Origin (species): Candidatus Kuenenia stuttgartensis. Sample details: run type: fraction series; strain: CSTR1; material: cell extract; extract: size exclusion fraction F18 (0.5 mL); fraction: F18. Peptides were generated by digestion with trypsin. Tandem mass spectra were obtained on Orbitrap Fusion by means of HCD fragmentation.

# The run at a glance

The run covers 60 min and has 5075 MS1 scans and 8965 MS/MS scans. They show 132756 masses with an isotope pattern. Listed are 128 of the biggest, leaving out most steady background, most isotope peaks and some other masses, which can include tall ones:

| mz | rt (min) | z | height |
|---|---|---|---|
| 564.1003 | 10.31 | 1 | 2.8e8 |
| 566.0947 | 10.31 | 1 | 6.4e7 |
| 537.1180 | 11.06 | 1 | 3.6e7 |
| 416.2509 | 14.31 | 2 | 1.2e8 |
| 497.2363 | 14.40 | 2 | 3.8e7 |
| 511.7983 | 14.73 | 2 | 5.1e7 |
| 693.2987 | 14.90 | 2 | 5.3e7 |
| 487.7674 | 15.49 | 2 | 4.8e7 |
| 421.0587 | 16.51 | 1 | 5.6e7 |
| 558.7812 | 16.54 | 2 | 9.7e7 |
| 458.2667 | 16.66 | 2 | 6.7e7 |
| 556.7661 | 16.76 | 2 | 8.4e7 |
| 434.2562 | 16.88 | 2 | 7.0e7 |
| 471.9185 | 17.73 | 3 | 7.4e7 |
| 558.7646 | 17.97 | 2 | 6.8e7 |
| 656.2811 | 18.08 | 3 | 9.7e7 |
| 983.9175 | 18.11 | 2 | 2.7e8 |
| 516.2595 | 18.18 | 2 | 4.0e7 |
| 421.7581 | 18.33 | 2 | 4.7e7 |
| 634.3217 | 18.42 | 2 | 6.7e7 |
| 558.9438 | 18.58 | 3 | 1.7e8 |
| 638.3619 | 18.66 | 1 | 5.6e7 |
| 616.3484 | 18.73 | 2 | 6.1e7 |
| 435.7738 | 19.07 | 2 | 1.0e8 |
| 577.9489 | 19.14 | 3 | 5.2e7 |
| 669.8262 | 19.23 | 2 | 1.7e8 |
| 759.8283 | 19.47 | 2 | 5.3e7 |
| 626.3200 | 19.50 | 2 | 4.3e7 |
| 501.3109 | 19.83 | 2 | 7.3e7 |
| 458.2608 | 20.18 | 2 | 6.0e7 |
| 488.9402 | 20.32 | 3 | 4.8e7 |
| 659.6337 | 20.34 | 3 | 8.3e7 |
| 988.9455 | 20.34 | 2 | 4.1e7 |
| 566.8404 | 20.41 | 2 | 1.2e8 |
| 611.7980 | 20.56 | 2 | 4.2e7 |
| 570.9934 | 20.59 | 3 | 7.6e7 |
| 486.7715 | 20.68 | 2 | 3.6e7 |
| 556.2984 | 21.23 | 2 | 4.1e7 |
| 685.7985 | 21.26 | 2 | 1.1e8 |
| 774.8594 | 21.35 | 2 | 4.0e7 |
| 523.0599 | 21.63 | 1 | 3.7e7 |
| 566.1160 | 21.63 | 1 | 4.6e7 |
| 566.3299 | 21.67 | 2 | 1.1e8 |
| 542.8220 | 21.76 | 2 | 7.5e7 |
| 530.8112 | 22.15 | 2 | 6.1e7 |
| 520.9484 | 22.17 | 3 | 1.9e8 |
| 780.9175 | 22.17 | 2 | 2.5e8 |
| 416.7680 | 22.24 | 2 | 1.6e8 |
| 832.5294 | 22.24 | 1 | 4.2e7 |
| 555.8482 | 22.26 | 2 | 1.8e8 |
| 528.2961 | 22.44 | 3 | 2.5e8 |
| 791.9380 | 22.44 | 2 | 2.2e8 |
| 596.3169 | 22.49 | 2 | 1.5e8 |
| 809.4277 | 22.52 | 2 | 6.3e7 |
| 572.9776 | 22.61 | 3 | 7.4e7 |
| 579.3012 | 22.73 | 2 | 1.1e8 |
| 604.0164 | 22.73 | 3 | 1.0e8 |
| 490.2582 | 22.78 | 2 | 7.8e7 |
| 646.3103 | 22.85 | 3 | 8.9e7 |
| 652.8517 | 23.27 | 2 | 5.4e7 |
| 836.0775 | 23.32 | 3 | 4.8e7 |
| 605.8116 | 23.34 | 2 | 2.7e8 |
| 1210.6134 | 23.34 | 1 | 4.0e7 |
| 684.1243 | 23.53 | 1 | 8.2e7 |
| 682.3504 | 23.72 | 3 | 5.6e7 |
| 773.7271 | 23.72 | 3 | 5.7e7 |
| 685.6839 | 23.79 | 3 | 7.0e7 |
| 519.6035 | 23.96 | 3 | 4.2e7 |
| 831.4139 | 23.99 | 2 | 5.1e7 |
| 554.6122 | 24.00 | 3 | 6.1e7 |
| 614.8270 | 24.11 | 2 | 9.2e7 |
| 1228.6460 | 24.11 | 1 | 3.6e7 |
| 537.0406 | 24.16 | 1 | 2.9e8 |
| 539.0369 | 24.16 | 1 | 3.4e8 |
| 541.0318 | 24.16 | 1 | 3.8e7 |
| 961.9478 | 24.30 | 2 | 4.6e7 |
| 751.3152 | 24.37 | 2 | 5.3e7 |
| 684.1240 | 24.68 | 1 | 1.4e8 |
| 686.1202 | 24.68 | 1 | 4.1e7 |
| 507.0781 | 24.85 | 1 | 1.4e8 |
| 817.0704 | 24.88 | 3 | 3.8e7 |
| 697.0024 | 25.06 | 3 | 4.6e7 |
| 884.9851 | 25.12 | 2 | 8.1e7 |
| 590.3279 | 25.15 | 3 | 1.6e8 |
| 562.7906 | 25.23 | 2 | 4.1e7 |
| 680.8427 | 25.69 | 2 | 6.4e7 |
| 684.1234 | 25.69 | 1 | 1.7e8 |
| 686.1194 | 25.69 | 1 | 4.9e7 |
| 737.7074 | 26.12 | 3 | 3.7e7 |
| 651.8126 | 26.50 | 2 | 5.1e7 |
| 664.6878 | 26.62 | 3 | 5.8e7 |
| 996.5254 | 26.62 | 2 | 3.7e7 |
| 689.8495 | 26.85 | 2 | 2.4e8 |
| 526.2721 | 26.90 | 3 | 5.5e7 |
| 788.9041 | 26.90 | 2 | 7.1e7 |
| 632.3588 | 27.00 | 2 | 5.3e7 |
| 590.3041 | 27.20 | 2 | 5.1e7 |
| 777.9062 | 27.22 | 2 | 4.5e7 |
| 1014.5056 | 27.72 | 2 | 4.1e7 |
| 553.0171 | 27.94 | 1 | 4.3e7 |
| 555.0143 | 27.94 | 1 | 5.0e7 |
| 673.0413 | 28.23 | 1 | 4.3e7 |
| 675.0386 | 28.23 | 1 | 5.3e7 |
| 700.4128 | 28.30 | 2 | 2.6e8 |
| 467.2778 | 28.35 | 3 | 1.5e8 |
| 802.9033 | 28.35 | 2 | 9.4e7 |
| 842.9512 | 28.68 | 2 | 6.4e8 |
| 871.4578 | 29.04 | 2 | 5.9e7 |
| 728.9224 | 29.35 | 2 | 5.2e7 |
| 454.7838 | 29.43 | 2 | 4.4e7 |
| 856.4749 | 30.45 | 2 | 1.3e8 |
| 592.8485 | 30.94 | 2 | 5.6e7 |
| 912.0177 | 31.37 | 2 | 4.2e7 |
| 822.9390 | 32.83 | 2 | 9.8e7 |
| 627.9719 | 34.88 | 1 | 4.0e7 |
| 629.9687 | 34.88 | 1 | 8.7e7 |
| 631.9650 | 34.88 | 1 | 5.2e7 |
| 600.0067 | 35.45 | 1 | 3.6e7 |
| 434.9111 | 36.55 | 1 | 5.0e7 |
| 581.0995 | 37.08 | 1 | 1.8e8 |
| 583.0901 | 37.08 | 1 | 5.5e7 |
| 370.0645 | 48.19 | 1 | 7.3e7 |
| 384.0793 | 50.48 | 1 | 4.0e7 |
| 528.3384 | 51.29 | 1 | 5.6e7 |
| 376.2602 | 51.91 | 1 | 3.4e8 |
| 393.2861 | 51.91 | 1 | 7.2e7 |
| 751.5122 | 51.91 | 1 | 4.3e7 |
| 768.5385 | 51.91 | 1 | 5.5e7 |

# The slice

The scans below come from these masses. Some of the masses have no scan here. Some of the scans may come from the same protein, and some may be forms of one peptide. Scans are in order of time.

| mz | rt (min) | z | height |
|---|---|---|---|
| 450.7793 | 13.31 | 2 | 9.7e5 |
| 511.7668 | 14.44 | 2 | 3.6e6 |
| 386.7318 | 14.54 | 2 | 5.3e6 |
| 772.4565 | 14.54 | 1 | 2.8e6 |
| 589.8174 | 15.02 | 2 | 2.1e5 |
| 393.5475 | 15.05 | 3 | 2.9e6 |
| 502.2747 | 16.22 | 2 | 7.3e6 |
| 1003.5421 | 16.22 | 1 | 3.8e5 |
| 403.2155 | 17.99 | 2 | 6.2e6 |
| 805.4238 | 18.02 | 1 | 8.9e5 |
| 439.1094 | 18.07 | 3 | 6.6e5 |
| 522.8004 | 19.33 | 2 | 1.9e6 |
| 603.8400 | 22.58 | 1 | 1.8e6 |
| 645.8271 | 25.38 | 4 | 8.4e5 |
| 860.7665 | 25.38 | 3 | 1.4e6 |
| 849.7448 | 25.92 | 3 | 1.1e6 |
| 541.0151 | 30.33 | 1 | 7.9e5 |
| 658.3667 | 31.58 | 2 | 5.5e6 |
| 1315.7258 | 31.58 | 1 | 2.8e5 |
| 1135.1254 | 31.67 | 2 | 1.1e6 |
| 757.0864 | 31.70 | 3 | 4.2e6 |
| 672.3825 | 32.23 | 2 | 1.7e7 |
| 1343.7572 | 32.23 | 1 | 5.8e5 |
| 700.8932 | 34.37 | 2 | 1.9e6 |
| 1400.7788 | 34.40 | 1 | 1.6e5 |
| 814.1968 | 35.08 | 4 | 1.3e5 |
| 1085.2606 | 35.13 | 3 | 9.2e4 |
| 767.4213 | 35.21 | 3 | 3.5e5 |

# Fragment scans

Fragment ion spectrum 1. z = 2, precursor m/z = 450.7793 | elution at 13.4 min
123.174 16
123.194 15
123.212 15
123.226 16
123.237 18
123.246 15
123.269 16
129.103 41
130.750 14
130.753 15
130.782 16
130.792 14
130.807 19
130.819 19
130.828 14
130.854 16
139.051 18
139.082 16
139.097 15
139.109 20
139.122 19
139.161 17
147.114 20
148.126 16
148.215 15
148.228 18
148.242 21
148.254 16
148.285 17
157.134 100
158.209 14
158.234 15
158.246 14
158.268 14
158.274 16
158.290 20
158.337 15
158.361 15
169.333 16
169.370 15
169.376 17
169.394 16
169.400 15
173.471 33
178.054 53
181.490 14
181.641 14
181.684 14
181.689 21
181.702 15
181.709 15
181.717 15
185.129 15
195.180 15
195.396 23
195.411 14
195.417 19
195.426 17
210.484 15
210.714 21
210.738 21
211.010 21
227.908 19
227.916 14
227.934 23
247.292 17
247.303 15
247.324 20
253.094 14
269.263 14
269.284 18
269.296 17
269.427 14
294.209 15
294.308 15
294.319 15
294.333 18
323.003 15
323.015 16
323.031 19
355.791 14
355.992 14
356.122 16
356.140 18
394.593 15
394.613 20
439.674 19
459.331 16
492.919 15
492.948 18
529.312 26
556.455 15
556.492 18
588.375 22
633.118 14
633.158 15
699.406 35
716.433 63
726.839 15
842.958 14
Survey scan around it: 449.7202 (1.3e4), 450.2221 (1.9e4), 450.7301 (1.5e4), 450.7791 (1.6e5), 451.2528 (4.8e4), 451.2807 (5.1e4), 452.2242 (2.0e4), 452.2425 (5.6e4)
Proposed peptides:
1) AIQELAKK	toss-up
Annotated peaks: 147.114 [y1], 459.331 [y4], 588.375 [y5], 716.433 [y6], 185.129 [b2], 129.103 [y1-H2O], 699.406 [y6-NH3], 157.134 [a2]

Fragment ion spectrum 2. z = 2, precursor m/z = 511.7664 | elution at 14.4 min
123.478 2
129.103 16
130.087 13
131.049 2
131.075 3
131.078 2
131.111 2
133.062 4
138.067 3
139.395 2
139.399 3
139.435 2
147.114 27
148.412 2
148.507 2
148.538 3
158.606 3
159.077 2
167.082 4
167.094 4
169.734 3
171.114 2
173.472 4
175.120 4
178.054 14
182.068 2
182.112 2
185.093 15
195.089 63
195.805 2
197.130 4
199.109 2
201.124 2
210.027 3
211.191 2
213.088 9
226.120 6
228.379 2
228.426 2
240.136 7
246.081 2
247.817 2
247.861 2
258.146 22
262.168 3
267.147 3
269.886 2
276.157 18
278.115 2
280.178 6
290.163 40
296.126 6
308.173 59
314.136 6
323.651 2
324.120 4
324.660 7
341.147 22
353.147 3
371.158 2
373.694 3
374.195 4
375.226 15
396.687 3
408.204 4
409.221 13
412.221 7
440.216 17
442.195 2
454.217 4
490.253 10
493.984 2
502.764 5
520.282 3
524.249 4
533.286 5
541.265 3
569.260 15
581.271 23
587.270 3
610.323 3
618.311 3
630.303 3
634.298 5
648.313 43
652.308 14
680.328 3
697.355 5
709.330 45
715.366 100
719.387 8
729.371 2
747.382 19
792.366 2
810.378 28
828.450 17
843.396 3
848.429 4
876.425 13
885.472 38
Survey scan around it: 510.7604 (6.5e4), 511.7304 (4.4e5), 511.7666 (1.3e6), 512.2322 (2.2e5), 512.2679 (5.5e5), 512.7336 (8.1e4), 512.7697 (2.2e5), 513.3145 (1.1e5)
Proposed peptides:
1) HGIPQDVEK	near certain
Annotated peaks: 147.114 [y1], 276.157 [y2], 375.226 [y3], 490.253 [y4], 618.311 [y5], 715.366 [y6], 828.450 [y7], 885.472 [y8], 195.089 [b2], 308.173 [b3], 533.286 [b5], 267.147 [b5 2+], 648.313 [b6], 324.660 [b6 2+], 747.382 [b7], 374.195 [b7 2+], 876.425 [b8], 129.103 [y1-H2O], 130.087 [y1-NH3], 258.146 [y2-H2O], 697.355 [y6-H2O], 290.163 [b3-H2O], 630.303 [b6-H2O], 729.371 [b7-H2O], 167.094 [a2], 280.178 [a3], 719.387 [a7], 848.429 [a8], 502.764 [parent-H2O 2+], 171.114 [GI internal], 226.120 [PQ internal], 341.147 [PQD internal], 440.216 [PQDV internal], 569.260 [PQDVE internal]

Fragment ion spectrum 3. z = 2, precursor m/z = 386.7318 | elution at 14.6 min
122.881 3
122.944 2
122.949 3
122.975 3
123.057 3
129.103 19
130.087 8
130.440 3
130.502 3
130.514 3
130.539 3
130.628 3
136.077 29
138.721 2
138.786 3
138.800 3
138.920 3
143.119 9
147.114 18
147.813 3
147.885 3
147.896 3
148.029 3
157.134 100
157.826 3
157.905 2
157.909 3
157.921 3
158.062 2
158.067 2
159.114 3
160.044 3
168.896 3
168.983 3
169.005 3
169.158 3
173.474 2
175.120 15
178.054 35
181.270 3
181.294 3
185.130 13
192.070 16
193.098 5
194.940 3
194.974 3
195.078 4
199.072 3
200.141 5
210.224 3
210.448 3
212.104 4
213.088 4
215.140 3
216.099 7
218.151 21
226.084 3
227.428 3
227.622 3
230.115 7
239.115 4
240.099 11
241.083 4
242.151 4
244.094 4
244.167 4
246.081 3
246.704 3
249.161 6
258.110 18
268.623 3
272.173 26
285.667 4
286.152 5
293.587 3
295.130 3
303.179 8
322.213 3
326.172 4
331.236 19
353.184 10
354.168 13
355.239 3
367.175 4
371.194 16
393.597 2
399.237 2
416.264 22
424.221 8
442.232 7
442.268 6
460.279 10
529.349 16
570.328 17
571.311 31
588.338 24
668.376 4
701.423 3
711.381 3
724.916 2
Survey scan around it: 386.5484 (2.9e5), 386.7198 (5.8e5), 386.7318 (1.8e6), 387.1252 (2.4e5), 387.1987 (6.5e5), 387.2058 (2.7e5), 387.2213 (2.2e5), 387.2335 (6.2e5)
Proposed peptides:
1) AIQELAK	near certain
Annotated peaks: 147.114 [y1], 218.151 [y2], 331.236 [y3], 460.279 [y4], 588.338 [y5], 701.423 [y6], 185.130 [b2], 442.232 [b4], 129.103 [y1-H2O], 130.087 [y1-NH3], 200.141 [y2-H2O], 442.268 [y4-H2O], 570.328 [y5-H2O], 571.311 [y5-NH3], 285.667 [y5-H2O 2+], 424.221 [b4-H2O], 157.134 [a2], 353.184 [IQE-H2O internal], 371.194 [IQE internal]

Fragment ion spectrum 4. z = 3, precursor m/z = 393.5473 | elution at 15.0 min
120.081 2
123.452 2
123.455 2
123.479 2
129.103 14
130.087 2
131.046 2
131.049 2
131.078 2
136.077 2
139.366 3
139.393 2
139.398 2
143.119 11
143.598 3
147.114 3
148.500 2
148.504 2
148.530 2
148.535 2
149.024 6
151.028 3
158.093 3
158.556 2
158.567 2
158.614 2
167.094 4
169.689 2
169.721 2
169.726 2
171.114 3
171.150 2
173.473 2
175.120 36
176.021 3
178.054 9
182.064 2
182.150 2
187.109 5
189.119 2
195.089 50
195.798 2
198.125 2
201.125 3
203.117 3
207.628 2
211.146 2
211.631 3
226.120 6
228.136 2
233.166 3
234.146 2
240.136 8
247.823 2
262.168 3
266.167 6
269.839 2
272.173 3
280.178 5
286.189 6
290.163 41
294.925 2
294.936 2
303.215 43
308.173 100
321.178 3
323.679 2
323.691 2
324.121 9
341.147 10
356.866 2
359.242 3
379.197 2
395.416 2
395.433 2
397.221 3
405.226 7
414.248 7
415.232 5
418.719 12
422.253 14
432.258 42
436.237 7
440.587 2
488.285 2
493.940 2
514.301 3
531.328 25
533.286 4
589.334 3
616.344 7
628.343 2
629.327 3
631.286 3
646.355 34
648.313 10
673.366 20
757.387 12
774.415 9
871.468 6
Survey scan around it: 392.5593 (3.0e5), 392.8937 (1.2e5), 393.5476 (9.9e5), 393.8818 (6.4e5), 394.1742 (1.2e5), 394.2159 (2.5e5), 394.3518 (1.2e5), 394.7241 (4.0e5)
Compared with scan 2, the neutral mass is about 156.10 Da heavier. Recurring here: that scan's b2, b3, b5 and b6. Shifted by that mass: that scan's y1 to 303.215 (y2 here), y2 to 432.258 (y3 here), y3 to 531.328 (y4 here), y4 to 646.355 (y5 here), y5 to 774.415 (y6 here).
Proposed peptides:
1) HGIPQDVEKR	near certain
Annotated peaks: 175.120 [y1], 303.215 [y2], 432.258 [y3], 531.328 [y4], 266.167 [y4 2+], 646.355 [y5], 323.679 [y5 2+], 774.415 [y6], 871.468 [y7], 436.237 [y7 2+], 195.089 [b2], 308.173 [b3], 405.226 [b4], 203.117 [b4 2+], 533.286 [b5], 648.313 [b6], 158.093 [y1-NH3], 286.189 [y2-NH3], 143.598 [y2-NH3 2+], 414.248 [y3-H2O], 415.232 [y3-NH3], 207.628 [y3-H2O 2+], 514.301 [y4-NH3], 628.343 [y5-H2O], 629.327 [y5-NH3], 757.387 [y6-NH3], 379.197 [y6-NH3 2+], 290.163 [b3-H2O], 631.286 [b6-NH3], 167.094 [a2], 280.178 [a3], 143.119 [GI-CO internal], 171.114 [GI internal], 198.125 [PQ-CO internal], 211.146 [IP internal], 226.120 [PQ internal], 341.147 [PQD internal]

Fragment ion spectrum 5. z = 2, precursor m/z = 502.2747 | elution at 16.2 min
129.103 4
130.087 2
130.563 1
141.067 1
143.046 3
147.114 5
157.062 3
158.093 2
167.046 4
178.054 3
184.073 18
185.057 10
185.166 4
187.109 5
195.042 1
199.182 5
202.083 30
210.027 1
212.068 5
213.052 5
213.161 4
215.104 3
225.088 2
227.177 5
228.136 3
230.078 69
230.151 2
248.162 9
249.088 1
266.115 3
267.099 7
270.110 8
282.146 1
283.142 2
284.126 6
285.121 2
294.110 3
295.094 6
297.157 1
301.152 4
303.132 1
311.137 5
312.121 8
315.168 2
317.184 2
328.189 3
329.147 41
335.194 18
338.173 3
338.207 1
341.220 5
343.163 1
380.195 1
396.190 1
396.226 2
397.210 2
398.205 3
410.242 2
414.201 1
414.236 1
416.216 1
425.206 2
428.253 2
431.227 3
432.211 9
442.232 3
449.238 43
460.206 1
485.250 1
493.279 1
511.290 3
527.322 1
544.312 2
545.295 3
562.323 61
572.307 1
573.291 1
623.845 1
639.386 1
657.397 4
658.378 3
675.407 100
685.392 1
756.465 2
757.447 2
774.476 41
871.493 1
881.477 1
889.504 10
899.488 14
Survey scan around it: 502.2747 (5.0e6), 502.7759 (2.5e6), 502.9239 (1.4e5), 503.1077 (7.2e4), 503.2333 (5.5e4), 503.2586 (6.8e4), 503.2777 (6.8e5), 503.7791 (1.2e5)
Proposed peptides:
1) NDVLINSTK	near certain
Annotated peaks: 147.114 [y1], 248.162 [y2], 335.194 [y3], 449.238 [y4], 562.323 [y5], 675.407 [y6], 338.207 [y6 2+], 774.476 [y7], 889.504 [y8], 230.078 [b2], 329.147 [b3], 442.232 [b4], 129.103 [y1-H2O], 130.087 [y1-NH3], 230.151 [y2-H2O], 317.184 [y3-H2O], 431.227 [y4-H2O], 432.211 [y4-NH3], 544.312 [y5-H2O], 545.295 [y5-NH3], 657.397 [y6-H2O], 658.378 [y6-NH3], 756.465 [y7-H2O], 757.447 [y7-NH3], 871.493 [y8-H2O], 212.068 [b2-H2O], 213.052 [b2-NH3], 311.137 [b3-H2O], 312.121 [b3-NH3], 425.206 [b4-NH3], 202.083 [a2], 301.152 [a3], 414.236 [a4], 185.166 [VL-CO internal], 187.109 [DV-CO internal], 199.182 [LI-CO internal], 213.161 [VL internal], 215.104 [DV internal], 227.177 [LI internal], 228.136 [IN internal], 285.121 [NST-H2O internal], 297.157 [INS-H2O internal], 303.132 [NST internal], 315.168 [INS internal], 328.189 [DVL internal], 341.220 [LIN internal], 416.216 [INST internal], 428.253 [LINS internal]

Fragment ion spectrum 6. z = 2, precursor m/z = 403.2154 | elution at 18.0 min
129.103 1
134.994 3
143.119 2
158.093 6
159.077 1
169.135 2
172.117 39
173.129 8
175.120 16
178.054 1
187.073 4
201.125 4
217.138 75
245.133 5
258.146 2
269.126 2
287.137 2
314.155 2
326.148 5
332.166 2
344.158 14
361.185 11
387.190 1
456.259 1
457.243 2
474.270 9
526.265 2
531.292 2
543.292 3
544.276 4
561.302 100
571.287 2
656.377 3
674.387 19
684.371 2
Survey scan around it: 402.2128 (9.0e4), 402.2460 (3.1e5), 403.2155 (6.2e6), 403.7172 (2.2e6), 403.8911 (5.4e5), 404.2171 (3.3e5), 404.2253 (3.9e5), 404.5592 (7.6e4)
Proposed peptides:
1) MISIGER	near certain
Annotated peaks: 175.120 [y1], 361.185 [y3], 474.270 [y4], 561.302 [y5], 674.387 [y6], 245.133 [b2], 332.166 [b3], 158.093 [y1-NH3], 287.137 [y2-NH3], 344.158 [y3-NH3], 456.259 [y4-H2O], 457.243 [y4-NH3], 543.292 [y5-H2O], 544.276 [y5-NH3], 656.377 [y6-H2O], 314.155 [b3-H2O], 217.138 [a2], 159.077 [GE-CO internal], 173.129 [IS-CO internal], 187.073 [GE internal], 201.125 [IS internal], 258.146 [SIG internal], 387.190 [SIGE internal]

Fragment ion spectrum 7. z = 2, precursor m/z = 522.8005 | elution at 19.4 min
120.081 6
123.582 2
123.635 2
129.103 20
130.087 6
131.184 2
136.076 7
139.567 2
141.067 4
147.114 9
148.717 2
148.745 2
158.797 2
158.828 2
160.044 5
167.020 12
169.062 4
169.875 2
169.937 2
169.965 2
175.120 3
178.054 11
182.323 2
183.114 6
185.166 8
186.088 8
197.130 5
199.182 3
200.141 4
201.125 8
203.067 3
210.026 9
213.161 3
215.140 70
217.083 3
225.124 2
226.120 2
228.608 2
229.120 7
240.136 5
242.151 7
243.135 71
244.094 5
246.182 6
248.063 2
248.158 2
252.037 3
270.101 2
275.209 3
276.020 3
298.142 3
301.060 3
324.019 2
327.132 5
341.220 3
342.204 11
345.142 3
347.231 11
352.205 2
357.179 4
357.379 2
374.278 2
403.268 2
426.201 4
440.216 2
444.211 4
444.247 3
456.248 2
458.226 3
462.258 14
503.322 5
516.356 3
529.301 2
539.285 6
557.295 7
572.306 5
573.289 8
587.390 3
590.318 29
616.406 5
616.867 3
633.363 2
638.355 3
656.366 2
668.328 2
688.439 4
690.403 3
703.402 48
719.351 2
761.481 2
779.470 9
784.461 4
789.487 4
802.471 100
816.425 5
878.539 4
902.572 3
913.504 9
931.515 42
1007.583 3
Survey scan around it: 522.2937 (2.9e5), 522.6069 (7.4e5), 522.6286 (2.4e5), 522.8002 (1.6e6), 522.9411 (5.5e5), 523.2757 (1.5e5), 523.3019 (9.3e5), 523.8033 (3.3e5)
Proposed peptides:
1) IEVIQDTVK	near certain
Annotated peaks: 147.114 [y1], 246.182 [y2], 347.231 [y3], 462.258 [y4], 590.318 [y5], 703.402 [y6], 352.205 [y6 2+], 802.471 [y7], 931.515 [y8], 243.135 [b2], 342.204 [b3], 129.103 [y1-H2O], 130.087 [y1-NH3], 444.247 [y4-H2O], 572.306 [y5-H2O], 573.289 [y5-NH3], 784.461 [y7-H2O], 913.504 [y8-H2O], 225.124 [b2-H2O], 215.140 [a2], 183.114 [TV-H2O internal], 185.166 [VI-CO internal], 201.125 [TV internal], 213.161 [VI internal], 217.083 [DT internal], 229.120 [EV internal], 242.151 [IQ internal], 244.094 [QD internal], 327.132 [QDT-H2O internal], 341.220 [VIQ internal], 345.142 [QDT internal], 357.179 [IQD internal], 444.211 [QDTV internal], 456.248 [VIQD internal], 458.226 [IQDT internal]

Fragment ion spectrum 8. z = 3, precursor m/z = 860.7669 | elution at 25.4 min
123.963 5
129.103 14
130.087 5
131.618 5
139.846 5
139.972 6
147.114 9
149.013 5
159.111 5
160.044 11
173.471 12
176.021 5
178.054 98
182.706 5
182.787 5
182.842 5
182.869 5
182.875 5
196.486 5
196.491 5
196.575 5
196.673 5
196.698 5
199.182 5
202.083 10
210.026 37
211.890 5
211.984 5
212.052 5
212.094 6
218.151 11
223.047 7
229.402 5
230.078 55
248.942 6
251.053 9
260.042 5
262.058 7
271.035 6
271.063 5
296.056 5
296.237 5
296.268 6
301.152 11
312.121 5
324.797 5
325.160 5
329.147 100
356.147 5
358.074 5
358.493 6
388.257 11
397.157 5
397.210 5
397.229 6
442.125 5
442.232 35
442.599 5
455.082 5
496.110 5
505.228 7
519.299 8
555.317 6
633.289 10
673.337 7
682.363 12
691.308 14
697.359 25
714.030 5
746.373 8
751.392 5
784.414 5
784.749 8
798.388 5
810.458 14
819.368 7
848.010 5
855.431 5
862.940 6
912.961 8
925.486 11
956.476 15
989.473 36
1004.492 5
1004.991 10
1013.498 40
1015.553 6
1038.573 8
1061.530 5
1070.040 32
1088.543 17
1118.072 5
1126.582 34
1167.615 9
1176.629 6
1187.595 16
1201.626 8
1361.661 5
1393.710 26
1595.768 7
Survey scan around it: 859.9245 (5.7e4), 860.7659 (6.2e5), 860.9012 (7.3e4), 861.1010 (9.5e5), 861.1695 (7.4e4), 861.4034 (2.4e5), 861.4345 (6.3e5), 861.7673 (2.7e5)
Compared with scan 5, the neutral mass is about 1576.74 Da heavier. Recurring here: that scan's b2, b3, b4 and y1. Moved by the same mass, divided by the ion's charge: that scan's y6 2+ to 1126.582 (y20 2+ here).
Proposed peptides:
1) NDVLINSTKSDPEELDKYMGIAK	near certain
Annotated peaks: 147.114 [y1], 218.151 [y2], 388.257 [y4], 519.299 [y5], 682.363 [y6], 810.458 [y7], 925.486 [y8], 1038.573 [y9], 1167.615 [y10], 1393.710 [y12], 697.359 [y12 2+], 1595.768 [y14], 798.388 [y14 2+], 912.961 [y16 2+], 956.476 [y17 2+], 1013.498 [y18 2+], 1070.040 [y19 2+], 1126.582 [y20 2+], 751.392 [y20 3+], 784.414 [y21 3+], 230.078 [b2], 329.147 [b3], 442.232 [b4], 555.317 [b5], 1187.595 [b11], 129.103 [y1-H2O], 130.087 [y1-NH3], 1004.492 [y18-H2O 2+], 1004.991 [y18-NH3 2+], 1061.530 [y19-NH3 2+], 1118.072 [y20-NH3 2+], 312.121 [b3-NH3], 202.083 [a2], 301.152 [a3], 356.147 [PEE internal], 784.749 [y21 3+ isotope]

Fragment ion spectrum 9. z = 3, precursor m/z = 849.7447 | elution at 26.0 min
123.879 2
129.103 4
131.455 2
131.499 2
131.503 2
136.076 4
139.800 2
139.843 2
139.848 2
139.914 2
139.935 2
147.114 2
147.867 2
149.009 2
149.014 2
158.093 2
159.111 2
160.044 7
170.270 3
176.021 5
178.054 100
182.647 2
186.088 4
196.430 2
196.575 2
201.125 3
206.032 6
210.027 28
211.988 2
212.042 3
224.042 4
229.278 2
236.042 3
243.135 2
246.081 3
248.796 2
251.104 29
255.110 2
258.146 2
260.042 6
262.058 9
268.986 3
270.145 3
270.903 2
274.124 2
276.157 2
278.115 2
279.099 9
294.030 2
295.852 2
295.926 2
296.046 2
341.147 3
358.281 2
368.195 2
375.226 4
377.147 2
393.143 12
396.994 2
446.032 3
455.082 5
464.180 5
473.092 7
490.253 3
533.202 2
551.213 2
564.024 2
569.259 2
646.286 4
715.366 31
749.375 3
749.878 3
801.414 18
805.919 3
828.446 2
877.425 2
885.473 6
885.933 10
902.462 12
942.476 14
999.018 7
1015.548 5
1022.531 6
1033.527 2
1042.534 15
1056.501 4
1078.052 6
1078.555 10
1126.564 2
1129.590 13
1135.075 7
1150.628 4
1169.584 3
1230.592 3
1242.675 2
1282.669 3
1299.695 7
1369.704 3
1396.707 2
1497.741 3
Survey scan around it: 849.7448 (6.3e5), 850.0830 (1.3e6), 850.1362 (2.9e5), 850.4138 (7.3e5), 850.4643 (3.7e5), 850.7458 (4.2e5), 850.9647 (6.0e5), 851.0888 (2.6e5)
Compared with scan 2, the neutral mass is about 1524.69 Da heavier. Shared peaks include that scan's y1, y2, y3, y4, y6, y7 and y8.
Proposed peptides:
1) DYNASLIC(cam)LTMDKHGIPQDVEK	near certain
Annotated peaks: 147.114 [y1], 276.157 [y2], 375.226 [y3], 490.253 [y4], 715.366 [y6], 828.446 [y7], 885.473 [y8], 1022.531 [y9], 1150.628 [y10], 1396.707 [y12], 1497.741 [y13], 749.375 [y13 2+], 805.919 [y14 2+], 885.933 [y15 2+], 942.476 [y16 2+], 999.018 [y17 2+], 1042.534 [y18 2+], 1078.052 [y19 2+], 1135.075 [y20 2+], 279.099 [b2], 393.143 [b3], 464.180 [b4], 551.213 [b5], 129.103 [y1-H2O], 258.146 [y2-H2O], 877.425 [y15-NH3 2+], 1033.527 [y18-H2O 2+], 1126.564 [y20-NH3 2+], 533.202 [b5-H2O], 646.286 [b6-H2O], 251.104 [a2], 341.147 [PQD internal], 569.259 [PQDVE internal], 136.076 [Imm-Y], 749.878 [y13 2+ isotope], 1078.555 [y19 2+ isotope]

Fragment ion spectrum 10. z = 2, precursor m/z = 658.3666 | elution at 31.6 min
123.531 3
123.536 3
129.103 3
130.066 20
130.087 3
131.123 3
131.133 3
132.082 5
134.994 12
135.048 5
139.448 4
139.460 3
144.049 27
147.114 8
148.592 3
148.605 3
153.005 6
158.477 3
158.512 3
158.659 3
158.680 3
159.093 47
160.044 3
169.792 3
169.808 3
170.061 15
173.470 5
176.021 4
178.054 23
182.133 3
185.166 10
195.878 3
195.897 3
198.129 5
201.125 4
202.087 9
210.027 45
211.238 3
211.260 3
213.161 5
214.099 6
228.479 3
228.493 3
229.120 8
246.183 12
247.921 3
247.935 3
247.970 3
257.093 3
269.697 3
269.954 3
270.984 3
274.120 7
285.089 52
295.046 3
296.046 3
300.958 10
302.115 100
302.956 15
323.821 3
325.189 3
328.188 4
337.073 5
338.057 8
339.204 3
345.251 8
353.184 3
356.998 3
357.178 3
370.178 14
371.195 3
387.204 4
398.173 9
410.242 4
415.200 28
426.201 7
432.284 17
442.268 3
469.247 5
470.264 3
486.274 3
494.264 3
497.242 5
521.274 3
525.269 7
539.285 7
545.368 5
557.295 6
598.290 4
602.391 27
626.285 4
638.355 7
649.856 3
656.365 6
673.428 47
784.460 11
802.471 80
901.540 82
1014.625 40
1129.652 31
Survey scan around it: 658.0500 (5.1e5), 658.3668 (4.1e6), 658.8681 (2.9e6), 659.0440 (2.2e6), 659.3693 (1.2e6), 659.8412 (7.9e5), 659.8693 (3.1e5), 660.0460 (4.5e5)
Proposed peptides:
1) WDIVEAGLSVVK	near certain
Annotated peaks: 147.114 [y1], 246.183 [y2], 345.251 [y3], 432.284 [y4], 545.368 [y5], 602.391 [y6], 673.428 [y7], 802.471 [y8], 901.540 [y9], 1014.625 [y10], 1129.652 [y11], 302.115 [b2], 415.200 [b3], 129.103 [y1-H2O], 130.087 [y1-NH3], 784.460 [y8-H2O], 442.268 [y9-H2O 2+], 274.120 [a2], 387.204 [a3], 649.856 [parent-NH3 2+], 185.166 [IV-CO internal], 201.125 [LS internal], 213.161 [IV internal], 229.120 [DI internal], 328.188 [DIV internal], 357.178 [VEAG internal], 371.195 [EAGL internal], 159.093 [Imm-W]

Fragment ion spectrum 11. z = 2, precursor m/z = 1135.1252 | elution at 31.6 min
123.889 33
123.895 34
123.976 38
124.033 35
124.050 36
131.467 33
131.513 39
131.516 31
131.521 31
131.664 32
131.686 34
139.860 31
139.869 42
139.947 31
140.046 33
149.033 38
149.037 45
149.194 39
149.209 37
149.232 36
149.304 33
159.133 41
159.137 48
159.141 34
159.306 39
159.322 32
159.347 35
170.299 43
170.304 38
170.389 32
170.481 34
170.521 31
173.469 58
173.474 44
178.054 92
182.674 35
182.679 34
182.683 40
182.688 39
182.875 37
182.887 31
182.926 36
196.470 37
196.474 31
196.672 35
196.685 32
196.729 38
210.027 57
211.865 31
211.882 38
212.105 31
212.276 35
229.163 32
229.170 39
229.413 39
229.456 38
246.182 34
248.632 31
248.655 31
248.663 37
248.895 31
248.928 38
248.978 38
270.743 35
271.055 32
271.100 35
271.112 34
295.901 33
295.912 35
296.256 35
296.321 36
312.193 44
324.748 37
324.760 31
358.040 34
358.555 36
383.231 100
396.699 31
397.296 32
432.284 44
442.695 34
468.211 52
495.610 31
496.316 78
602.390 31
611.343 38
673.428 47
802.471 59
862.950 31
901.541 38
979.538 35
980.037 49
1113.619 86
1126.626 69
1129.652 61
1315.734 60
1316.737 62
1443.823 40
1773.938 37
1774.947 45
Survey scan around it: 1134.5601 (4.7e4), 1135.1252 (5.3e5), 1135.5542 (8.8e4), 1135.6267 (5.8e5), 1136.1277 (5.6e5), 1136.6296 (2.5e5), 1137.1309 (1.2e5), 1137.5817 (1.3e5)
Compared with scan 10, the neutral mass is about 953.52 Da heavier. Recurring here: that scan's y2, y4, y6, y7, y8, y9 and y11.
Proposed peptides:
1) TPIAIDSQKWDIVEAGLSVVK	near certain
Annotated peaks: 246.182 [y2], 432.284 [y4], 602.390 [y6], 673.428 [y7], 802.471 [y8], 901.541 [y9], 1129.652 [y11], 1315.734 [y12], 1443.823 [y13], 1773.938 [y16], 979.538 [y18 2+], 312.193 [b3], 383.231 [b4], 496.316 [b5], 611.343 [b6], 862.950 [b16 2+], 1126.626 [parent-NH3 2+], 980.037 [y18 2+ isotope], 1316.737 [y12 isotope], 1774.947 [y16 isotope]

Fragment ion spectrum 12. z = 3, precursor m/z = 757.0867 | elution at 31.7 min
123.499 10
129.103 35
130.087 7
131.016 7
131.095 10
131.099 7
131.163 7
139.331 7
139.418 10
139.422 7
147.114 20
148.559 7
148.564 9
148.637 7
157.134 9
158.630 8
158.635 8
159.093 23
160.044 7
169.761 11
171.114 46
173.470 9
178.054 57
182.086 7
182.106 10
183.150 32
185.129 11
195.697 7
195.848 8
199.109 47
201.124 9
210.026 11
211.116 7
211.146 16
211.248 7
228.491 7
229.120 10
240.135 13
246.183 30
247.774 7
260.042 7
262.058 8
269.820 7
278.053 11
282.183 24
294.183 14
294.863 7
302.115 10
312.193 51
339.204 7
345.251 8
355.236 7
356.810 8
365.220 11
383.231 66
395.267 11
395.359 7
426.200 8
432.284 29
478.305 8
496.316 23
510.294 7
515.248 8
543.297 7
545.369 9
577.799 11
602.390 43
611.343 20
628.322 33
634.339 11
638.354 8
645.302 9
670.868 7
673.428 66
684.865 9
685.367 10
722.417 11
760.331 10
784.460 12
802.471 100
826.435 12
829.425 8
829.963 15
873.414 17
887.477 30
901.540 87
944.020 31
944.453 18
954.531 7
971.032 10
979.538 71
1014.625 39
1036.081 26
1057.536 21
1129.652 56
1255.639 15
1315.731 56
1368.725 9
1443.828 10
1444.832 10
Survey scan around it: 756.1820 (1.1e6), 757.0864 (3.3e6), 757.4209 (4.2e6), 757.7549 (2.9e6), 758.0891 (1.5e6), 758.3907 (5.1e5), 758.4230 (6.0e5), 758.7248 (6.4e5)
The same neutral mass as scan 11, at another charge and at about the same time. Shared peaks include that scan's y6, y7, y8, y9, y11, y12, y13 and y18 2+.
Proposed peptides:
1) TPIAIDSQKWDIVEAGLSVVK	near certain
Annotated peaks: 147.114 [y1], 246.183 [y2], 345.251 [y3], 432.284 [y4], 545.369 [y5], 602.390 [y6], 673.428 [y7], 802.471 [y8], 901.540 [y9], 1014.625 [y10], 1129.652 [y11], 1315.731 [y12], 1443.828 [y13], 722.417 [y13 2+], 829.963 [y15 2+], 887.477 [y16 2+], 944.020 [y17 2+], 979.538 [y18 2+], 1036.081 [y19 2+], 199.109 [b2], 312.193 [b3], 383.231 [b4], 496.316 [b5], 611.343 [b6], 826.435 [b8], 954.531 [b9], 1255.639 [b11], 628.322 [b11 2+], 1368.725 [b12], 684.865 [b12 2+], 129.103 [y1-H2O], 130.087 [y1-NH3], 784.460 [y8-H2O], 971.032 [y18-NH3 2+], 294.183 [b3-H2O], 365.220 [b4-H2O], 478.305 [b5-H2O], 171.114 [a2], 355.236 [a4], 157.134 [IA-CO internal], 183.150 [PI-CO internal], 185.129 [IA internal], 201.124 [LS internal], 211.146 [PI internal], 229.120 [ID internal], 282.183 [PIA internal], 302.115 [WD internal], 395.267 [PIAI internal], 510.294 [PIAID internal], 543.297 [KWDI internal], 159.093 [Imm-W], 685.367 [b12 2+ isotope], 1444.832 [y13 isotope]

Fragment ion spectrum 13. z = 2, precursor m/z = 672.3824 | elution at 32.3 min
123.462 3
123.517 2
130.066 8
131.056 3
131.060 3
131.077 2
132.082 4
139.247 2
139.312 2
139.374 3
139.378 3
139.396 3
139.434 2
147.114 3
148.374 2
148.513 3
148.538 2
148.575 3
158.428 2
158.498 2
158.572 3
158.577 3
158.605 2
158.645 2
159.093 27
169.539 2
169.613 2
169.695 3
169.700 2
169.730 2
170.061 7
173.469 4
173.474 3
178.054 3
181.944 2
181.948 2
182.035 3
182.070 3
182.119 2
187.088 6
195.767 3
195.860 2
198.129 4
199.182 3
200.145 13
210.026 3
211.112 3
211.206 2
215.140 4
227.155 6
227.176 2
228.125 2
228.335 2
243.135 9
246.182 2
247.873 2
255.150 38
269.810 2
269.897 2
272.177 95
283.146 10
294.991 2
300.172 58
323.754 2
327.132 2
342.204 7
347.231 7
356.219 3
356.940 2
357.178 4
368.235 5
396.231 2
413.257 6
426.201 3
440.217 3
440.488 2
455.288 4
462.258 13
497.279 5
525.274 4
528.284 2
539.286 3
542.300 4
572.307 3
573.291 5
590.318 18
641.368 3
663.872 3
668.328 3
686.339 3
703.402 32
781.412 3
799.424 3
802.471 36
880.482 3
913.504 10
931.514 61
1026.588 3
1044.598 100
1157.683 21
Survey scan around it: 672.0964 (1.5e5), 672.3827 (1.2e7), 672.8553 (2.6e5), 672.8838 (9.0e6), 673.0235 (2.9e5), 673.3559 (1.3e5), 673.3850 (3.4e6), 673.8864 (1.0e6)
Compared with scan 7, the neutral mass is about 299.16 Da heavier. Shared peaks include that scan's y1, y2, y3, y4, y5, y6, y7 and y8. Shifted by that mass: that scan's b2 to 542.300 (b4 here), b3 to 641.368 (b5 here).
Proposed peptides:
1) WLIEVIQDTVK	near certain
Annotated peaks: 147.114 [y1], 246.182 [y2], 347.231 [y3], 462.258 [y4], 590.318 [y5], 703.402 [y6], 802.471 [y7], 931.514 [y8], 1044.598 [y9], 1157.683 [y10], 300.172 [b2], 413.257 [b3], 542.300 [b4], 641.368 [b5], 572.307 [y5-H2O], 573.291 [y5-NH3], 913.504 [y8-H2O], 1026.588 [y9-H2O], 272.177 [a2], 663.872 [parent-NH3 2+], 199.182 [LI-CO internal], 215.140 [IE-CO internal], 227.176 [LI internal], 243.135 [IE internal], 342.204 [IEV internal], 356.219 [LIE internal], 357.178 [IQD internal], 455.288 [LIEV internal], 159.093 [Imm-W]

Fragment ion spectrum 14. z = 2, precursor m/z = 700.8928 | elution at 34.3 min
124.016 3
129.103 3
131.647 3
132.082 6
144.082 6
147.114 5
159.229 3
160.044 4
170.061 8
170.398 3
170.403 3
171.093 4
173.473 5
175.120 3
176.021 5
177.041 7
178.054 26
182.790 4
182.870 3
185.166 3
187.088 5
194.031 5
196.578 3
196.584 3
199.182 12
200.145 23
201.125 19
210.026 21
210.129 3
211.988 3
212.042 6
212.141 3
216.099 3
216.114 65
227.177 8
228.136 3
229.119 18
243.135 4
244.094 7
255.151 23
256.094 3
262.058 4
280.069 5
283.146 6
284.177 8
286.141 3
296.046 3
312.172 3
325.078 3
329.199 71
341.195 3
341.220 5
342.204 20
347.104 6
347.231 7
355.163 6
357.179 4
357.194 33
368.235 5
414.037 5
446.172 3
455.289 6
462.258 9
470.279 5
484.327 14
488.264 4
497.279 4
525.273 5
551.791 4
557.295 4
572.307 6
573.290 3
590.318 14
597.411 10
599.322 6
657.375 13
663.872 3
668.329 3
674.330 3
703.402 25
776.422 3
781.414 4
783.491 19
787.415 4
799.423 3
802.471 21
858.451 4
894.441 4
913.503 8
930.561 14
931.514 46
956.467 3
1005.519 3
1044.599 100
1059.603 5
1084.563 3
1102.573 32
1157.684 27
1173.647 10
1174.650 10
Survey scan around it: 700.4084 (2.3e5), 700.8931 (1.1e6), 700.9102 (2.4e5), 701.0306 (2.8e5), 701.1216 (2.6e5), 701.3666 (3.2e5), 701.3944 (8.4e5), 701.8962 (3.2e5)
Relative to scan 13, the neutral mass is about 57.02 Da heavier. Shared peaks include that scan's y3, y4, y5, y6, y7, y8, y9 and y10. Moved by the same mass: that scan's b2 to 357.194, b3 to 470.279, b4 to 599.322.
Proposed peptides:
1) (cam)-WLIEVIQDTVK	very likely
Annotated peaks: 147.114 [y1], 347.231 [y3], 462.258 [y4], 590.318 [y5], 703.402 [y6], 802.471 [y7], 931.514 [y8], 1044.599 [y9], 1157.684 [y10], 357.194 [b2], 470.279 [b3], 599.322 [b4], 129.103 [y1-H2O], 572.307 [y5-H2O], 573.290 [y5-NH3], 913.503 [y8-H2O], 216.114 [a1], 329.199 [a2], 199.182 [LI-CO internal], 201.125 [TV internal], 216.099 [QD-CO internal], 227.177 [LI internal], 229.119 [EV internal], 243.135 [IE internal], 244.094 [QD internal], 341.220 [VIQ internal], 342.204 [IEV internal], 357.179 [IQD internal], 455.289 [LIEV internal]

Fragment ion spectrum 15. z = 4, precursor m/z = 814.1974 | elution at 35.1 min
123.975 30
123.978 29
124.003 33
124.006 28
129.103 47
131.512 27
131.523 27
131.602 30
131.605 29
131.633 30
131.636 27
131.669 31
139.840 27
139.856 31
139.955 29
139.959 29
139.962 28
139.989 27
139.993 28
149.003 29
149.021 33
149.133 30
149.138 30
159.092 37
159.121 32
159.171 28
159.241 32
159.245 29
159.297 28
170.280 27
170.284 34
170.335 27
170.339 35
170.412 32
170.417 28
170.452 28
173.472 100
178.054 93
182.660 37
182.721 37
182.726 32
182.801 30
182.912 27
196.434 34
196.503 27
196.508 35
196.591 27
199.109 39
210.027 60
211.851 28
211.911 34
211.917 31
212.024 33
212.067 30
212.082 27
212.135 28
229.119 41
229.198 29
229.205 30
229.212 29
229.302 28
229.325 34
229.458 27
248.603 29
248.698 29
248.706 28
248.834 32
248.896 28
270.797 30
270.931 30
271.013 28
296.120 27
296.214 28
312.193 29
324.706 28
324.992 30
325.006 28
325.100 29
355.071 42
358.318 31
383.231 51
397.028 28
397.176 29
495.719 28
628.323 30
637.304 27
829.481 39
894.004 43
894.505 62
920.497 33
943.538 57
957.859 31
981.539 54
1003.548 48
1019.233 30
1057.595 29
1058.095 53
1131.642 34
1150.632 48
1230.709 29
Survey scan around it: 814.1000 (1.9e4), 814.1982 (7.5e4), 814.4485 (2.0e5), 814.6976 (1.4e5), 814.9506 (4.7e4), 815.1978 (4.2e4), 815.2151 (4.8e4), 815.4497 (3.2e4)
Against scan 12, the neutral mass is about 984.52 Da heavier. The peaks in common include scan 12's b2, b3, b4 and b11 2+. Shifted by that mass: scan 12's y1 to 1131.642 (y10 here), y2 to 1230.709 (y11 here).
Proposed peptides:
1) TPIAIDSQKWDIVEAGLSVVKNDVLINSTK	very likely
Annotated peaks: 1003.548 [y9], 1131.642 [y10], 1230.709 [y11], 829.481 [y16 2+], 894.004 [y17 2+], 943.538 [y18 2+], 1057.595 [y20 2+], 1150.632 [y21 2+], 957.859 [y26 3+], 981.539 [y27 3+], 1019.233 [y28 3+], 199.109 [b2], 312.193 [b3], 383.231 [b4], 628.323 [b11 2+], 129.103 [y1-H2O], 159.092 [Imm-W], 894.505 [y17 2+ isotope], 1058.095 [y20 2+ isotope]

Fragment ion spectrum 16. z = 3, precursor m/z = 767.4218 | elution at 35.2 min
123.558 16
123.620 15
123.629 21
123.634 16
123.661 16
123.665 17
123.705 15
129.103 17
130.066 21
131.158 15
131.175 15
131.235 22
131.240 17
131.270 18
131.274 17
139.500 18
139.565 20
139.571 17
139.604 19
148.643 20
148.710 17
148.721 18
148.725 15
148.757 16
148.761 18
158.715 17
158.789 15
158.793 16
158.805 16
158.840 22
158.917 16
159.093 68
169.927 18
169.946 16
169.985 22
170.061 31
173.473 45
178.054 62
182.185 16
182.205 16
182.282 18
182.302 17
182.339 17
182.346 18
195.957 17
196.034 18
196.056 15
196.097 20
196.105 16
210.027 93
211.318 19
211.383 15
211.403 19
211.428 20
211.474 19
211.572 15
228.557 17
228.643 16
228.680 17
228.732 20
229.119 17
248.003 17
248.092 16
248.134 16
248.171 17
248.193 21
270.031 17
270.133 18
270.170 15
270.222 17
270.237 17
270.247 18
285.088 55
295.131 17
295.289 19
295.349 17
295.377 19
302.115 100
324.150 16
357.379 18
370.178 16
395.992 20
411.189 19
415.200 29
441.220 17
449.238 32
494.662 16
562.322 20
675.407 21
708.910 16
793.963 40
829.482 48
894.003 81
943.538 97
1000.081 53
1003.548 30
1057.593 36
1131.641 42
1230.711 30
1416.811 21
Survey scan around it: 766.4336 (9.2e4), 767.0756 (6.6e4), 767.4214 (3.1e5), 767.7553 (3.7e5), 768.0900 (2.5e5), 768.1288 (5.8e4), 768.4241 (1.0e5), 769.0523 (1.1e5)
Against scan 15, the neutral mass is about 953.52 Da lighter. Shared peaks include that scan's y9, y10, y11, y16 2+, y17 2+, y18 2+ and y20 2+.
Proposed peptides:
1) WDIVEAGLSVVKNDVLINSTK	near certain
Annotated peaks: 449.238 [y4], 562.322 [y5], 675.407 [y6], 1003.548 [y9], 1131.641 [y10], 1230.711 [y11], 1416.811 [y13], 708.910 [y13 2+], 793.963 [y15 2+], 829.482 [y16 2+], 894.003 [y17 2+], 943.538 [y18 2+], 1000.081 [y19 2+], 1057.593 [y20 2+], 302.115 [b2], 415.200 [b3], 129.103 [y1-H2O], 159.093 [Imm-W]

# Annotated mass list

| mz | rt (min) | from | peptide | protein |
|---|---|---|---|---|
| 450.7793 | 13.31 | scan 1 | AIQELAKK (uncertain) | acsE, if the peptide is right |
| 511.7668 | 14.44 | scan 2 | HGIPQDVEK | acsE |
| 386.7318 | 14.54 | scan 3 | AIQELAK | acsE |
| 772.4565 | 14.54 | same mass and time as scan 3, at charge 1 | AIQELAK | acsE |
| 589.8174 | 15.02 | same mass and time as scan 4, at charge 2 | HGIPQDVEKR | acsE |
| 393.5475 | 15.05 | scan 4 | HGIPQDVEKR | acsE |
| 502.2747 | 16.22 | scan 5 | NDVLINSTK | acsE |
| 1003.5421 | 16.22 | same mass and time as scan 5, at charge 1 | NDVLINSTK | acsE |
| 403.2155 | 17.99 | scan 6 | MISIGER | acsE |
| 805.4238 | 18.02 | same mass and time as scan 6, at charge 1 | MISIGER | acsE |
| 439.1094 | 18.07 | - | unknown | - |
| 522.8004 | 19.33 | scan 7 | IEVIQDTVK | acsE |
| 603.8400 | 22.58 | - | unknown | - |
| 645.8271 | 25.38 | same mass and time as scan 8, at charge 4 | NDVLINSTKSDPEELDKYMGIAK | acsE |
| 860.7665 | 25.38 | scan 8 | NDVLINSTKSDPEELDKYMGIAK | acsE |
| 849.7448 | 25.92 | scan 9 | DYNASLIC(cam)LTMDKHGIPQDVEK | acsE |
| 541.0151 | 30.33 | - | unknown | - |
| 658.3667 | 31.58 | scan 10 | WDIVEAGLSVVK | acsE |
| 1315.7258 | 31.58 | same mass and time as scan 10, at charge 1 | WDIVEAGLSVVK | acsE |
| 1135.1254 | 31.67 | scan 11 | TPIAIDSQKWDIVEAGLSVVK | acsE |
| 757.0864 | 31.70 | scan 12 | TPIAIDSQKWDIVEAGLSVVK | acsE |
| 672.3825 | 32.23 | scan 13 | WLIEVIQDTVK | acsE |
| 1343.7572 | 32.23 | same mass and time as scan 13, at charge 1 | WLIEVIQDTVK | acsE |
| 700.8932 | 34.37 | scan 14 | (cam)-WLIEVIQDTVK | acsE |
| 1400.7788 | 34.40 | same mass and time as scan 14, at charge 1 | (cam)-WLIEVIQDTVK | acsE |
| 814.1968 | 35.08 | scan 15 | TPIAIDSQKWDIVEAGLSVVKNDVLINSTK | acsE |
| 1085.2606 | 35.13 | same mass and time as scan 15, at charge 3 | TPIAIDSQKWDIVEAGLSVVKNDVLINSTK | acsE |
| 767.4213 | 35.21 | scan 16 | WDIVEAGLSVVKNDVLINSTK | acsE |

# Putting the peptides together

- Scans 2, 3, 4, 5, 6, 7, 8, 9, 10, 11, 12, 13, 14, 15 and 16: 13 peptides of 5-methyltetrahydrofolate:corrinoid/iron-sulfur protein co-methyltransferase (acsE, Q1PYX7, Kuenenia stuttgartiensis). These scans cover residues 1-7, 26-32 and 59-136 of its 261 residues. Scan 1 may belong here too.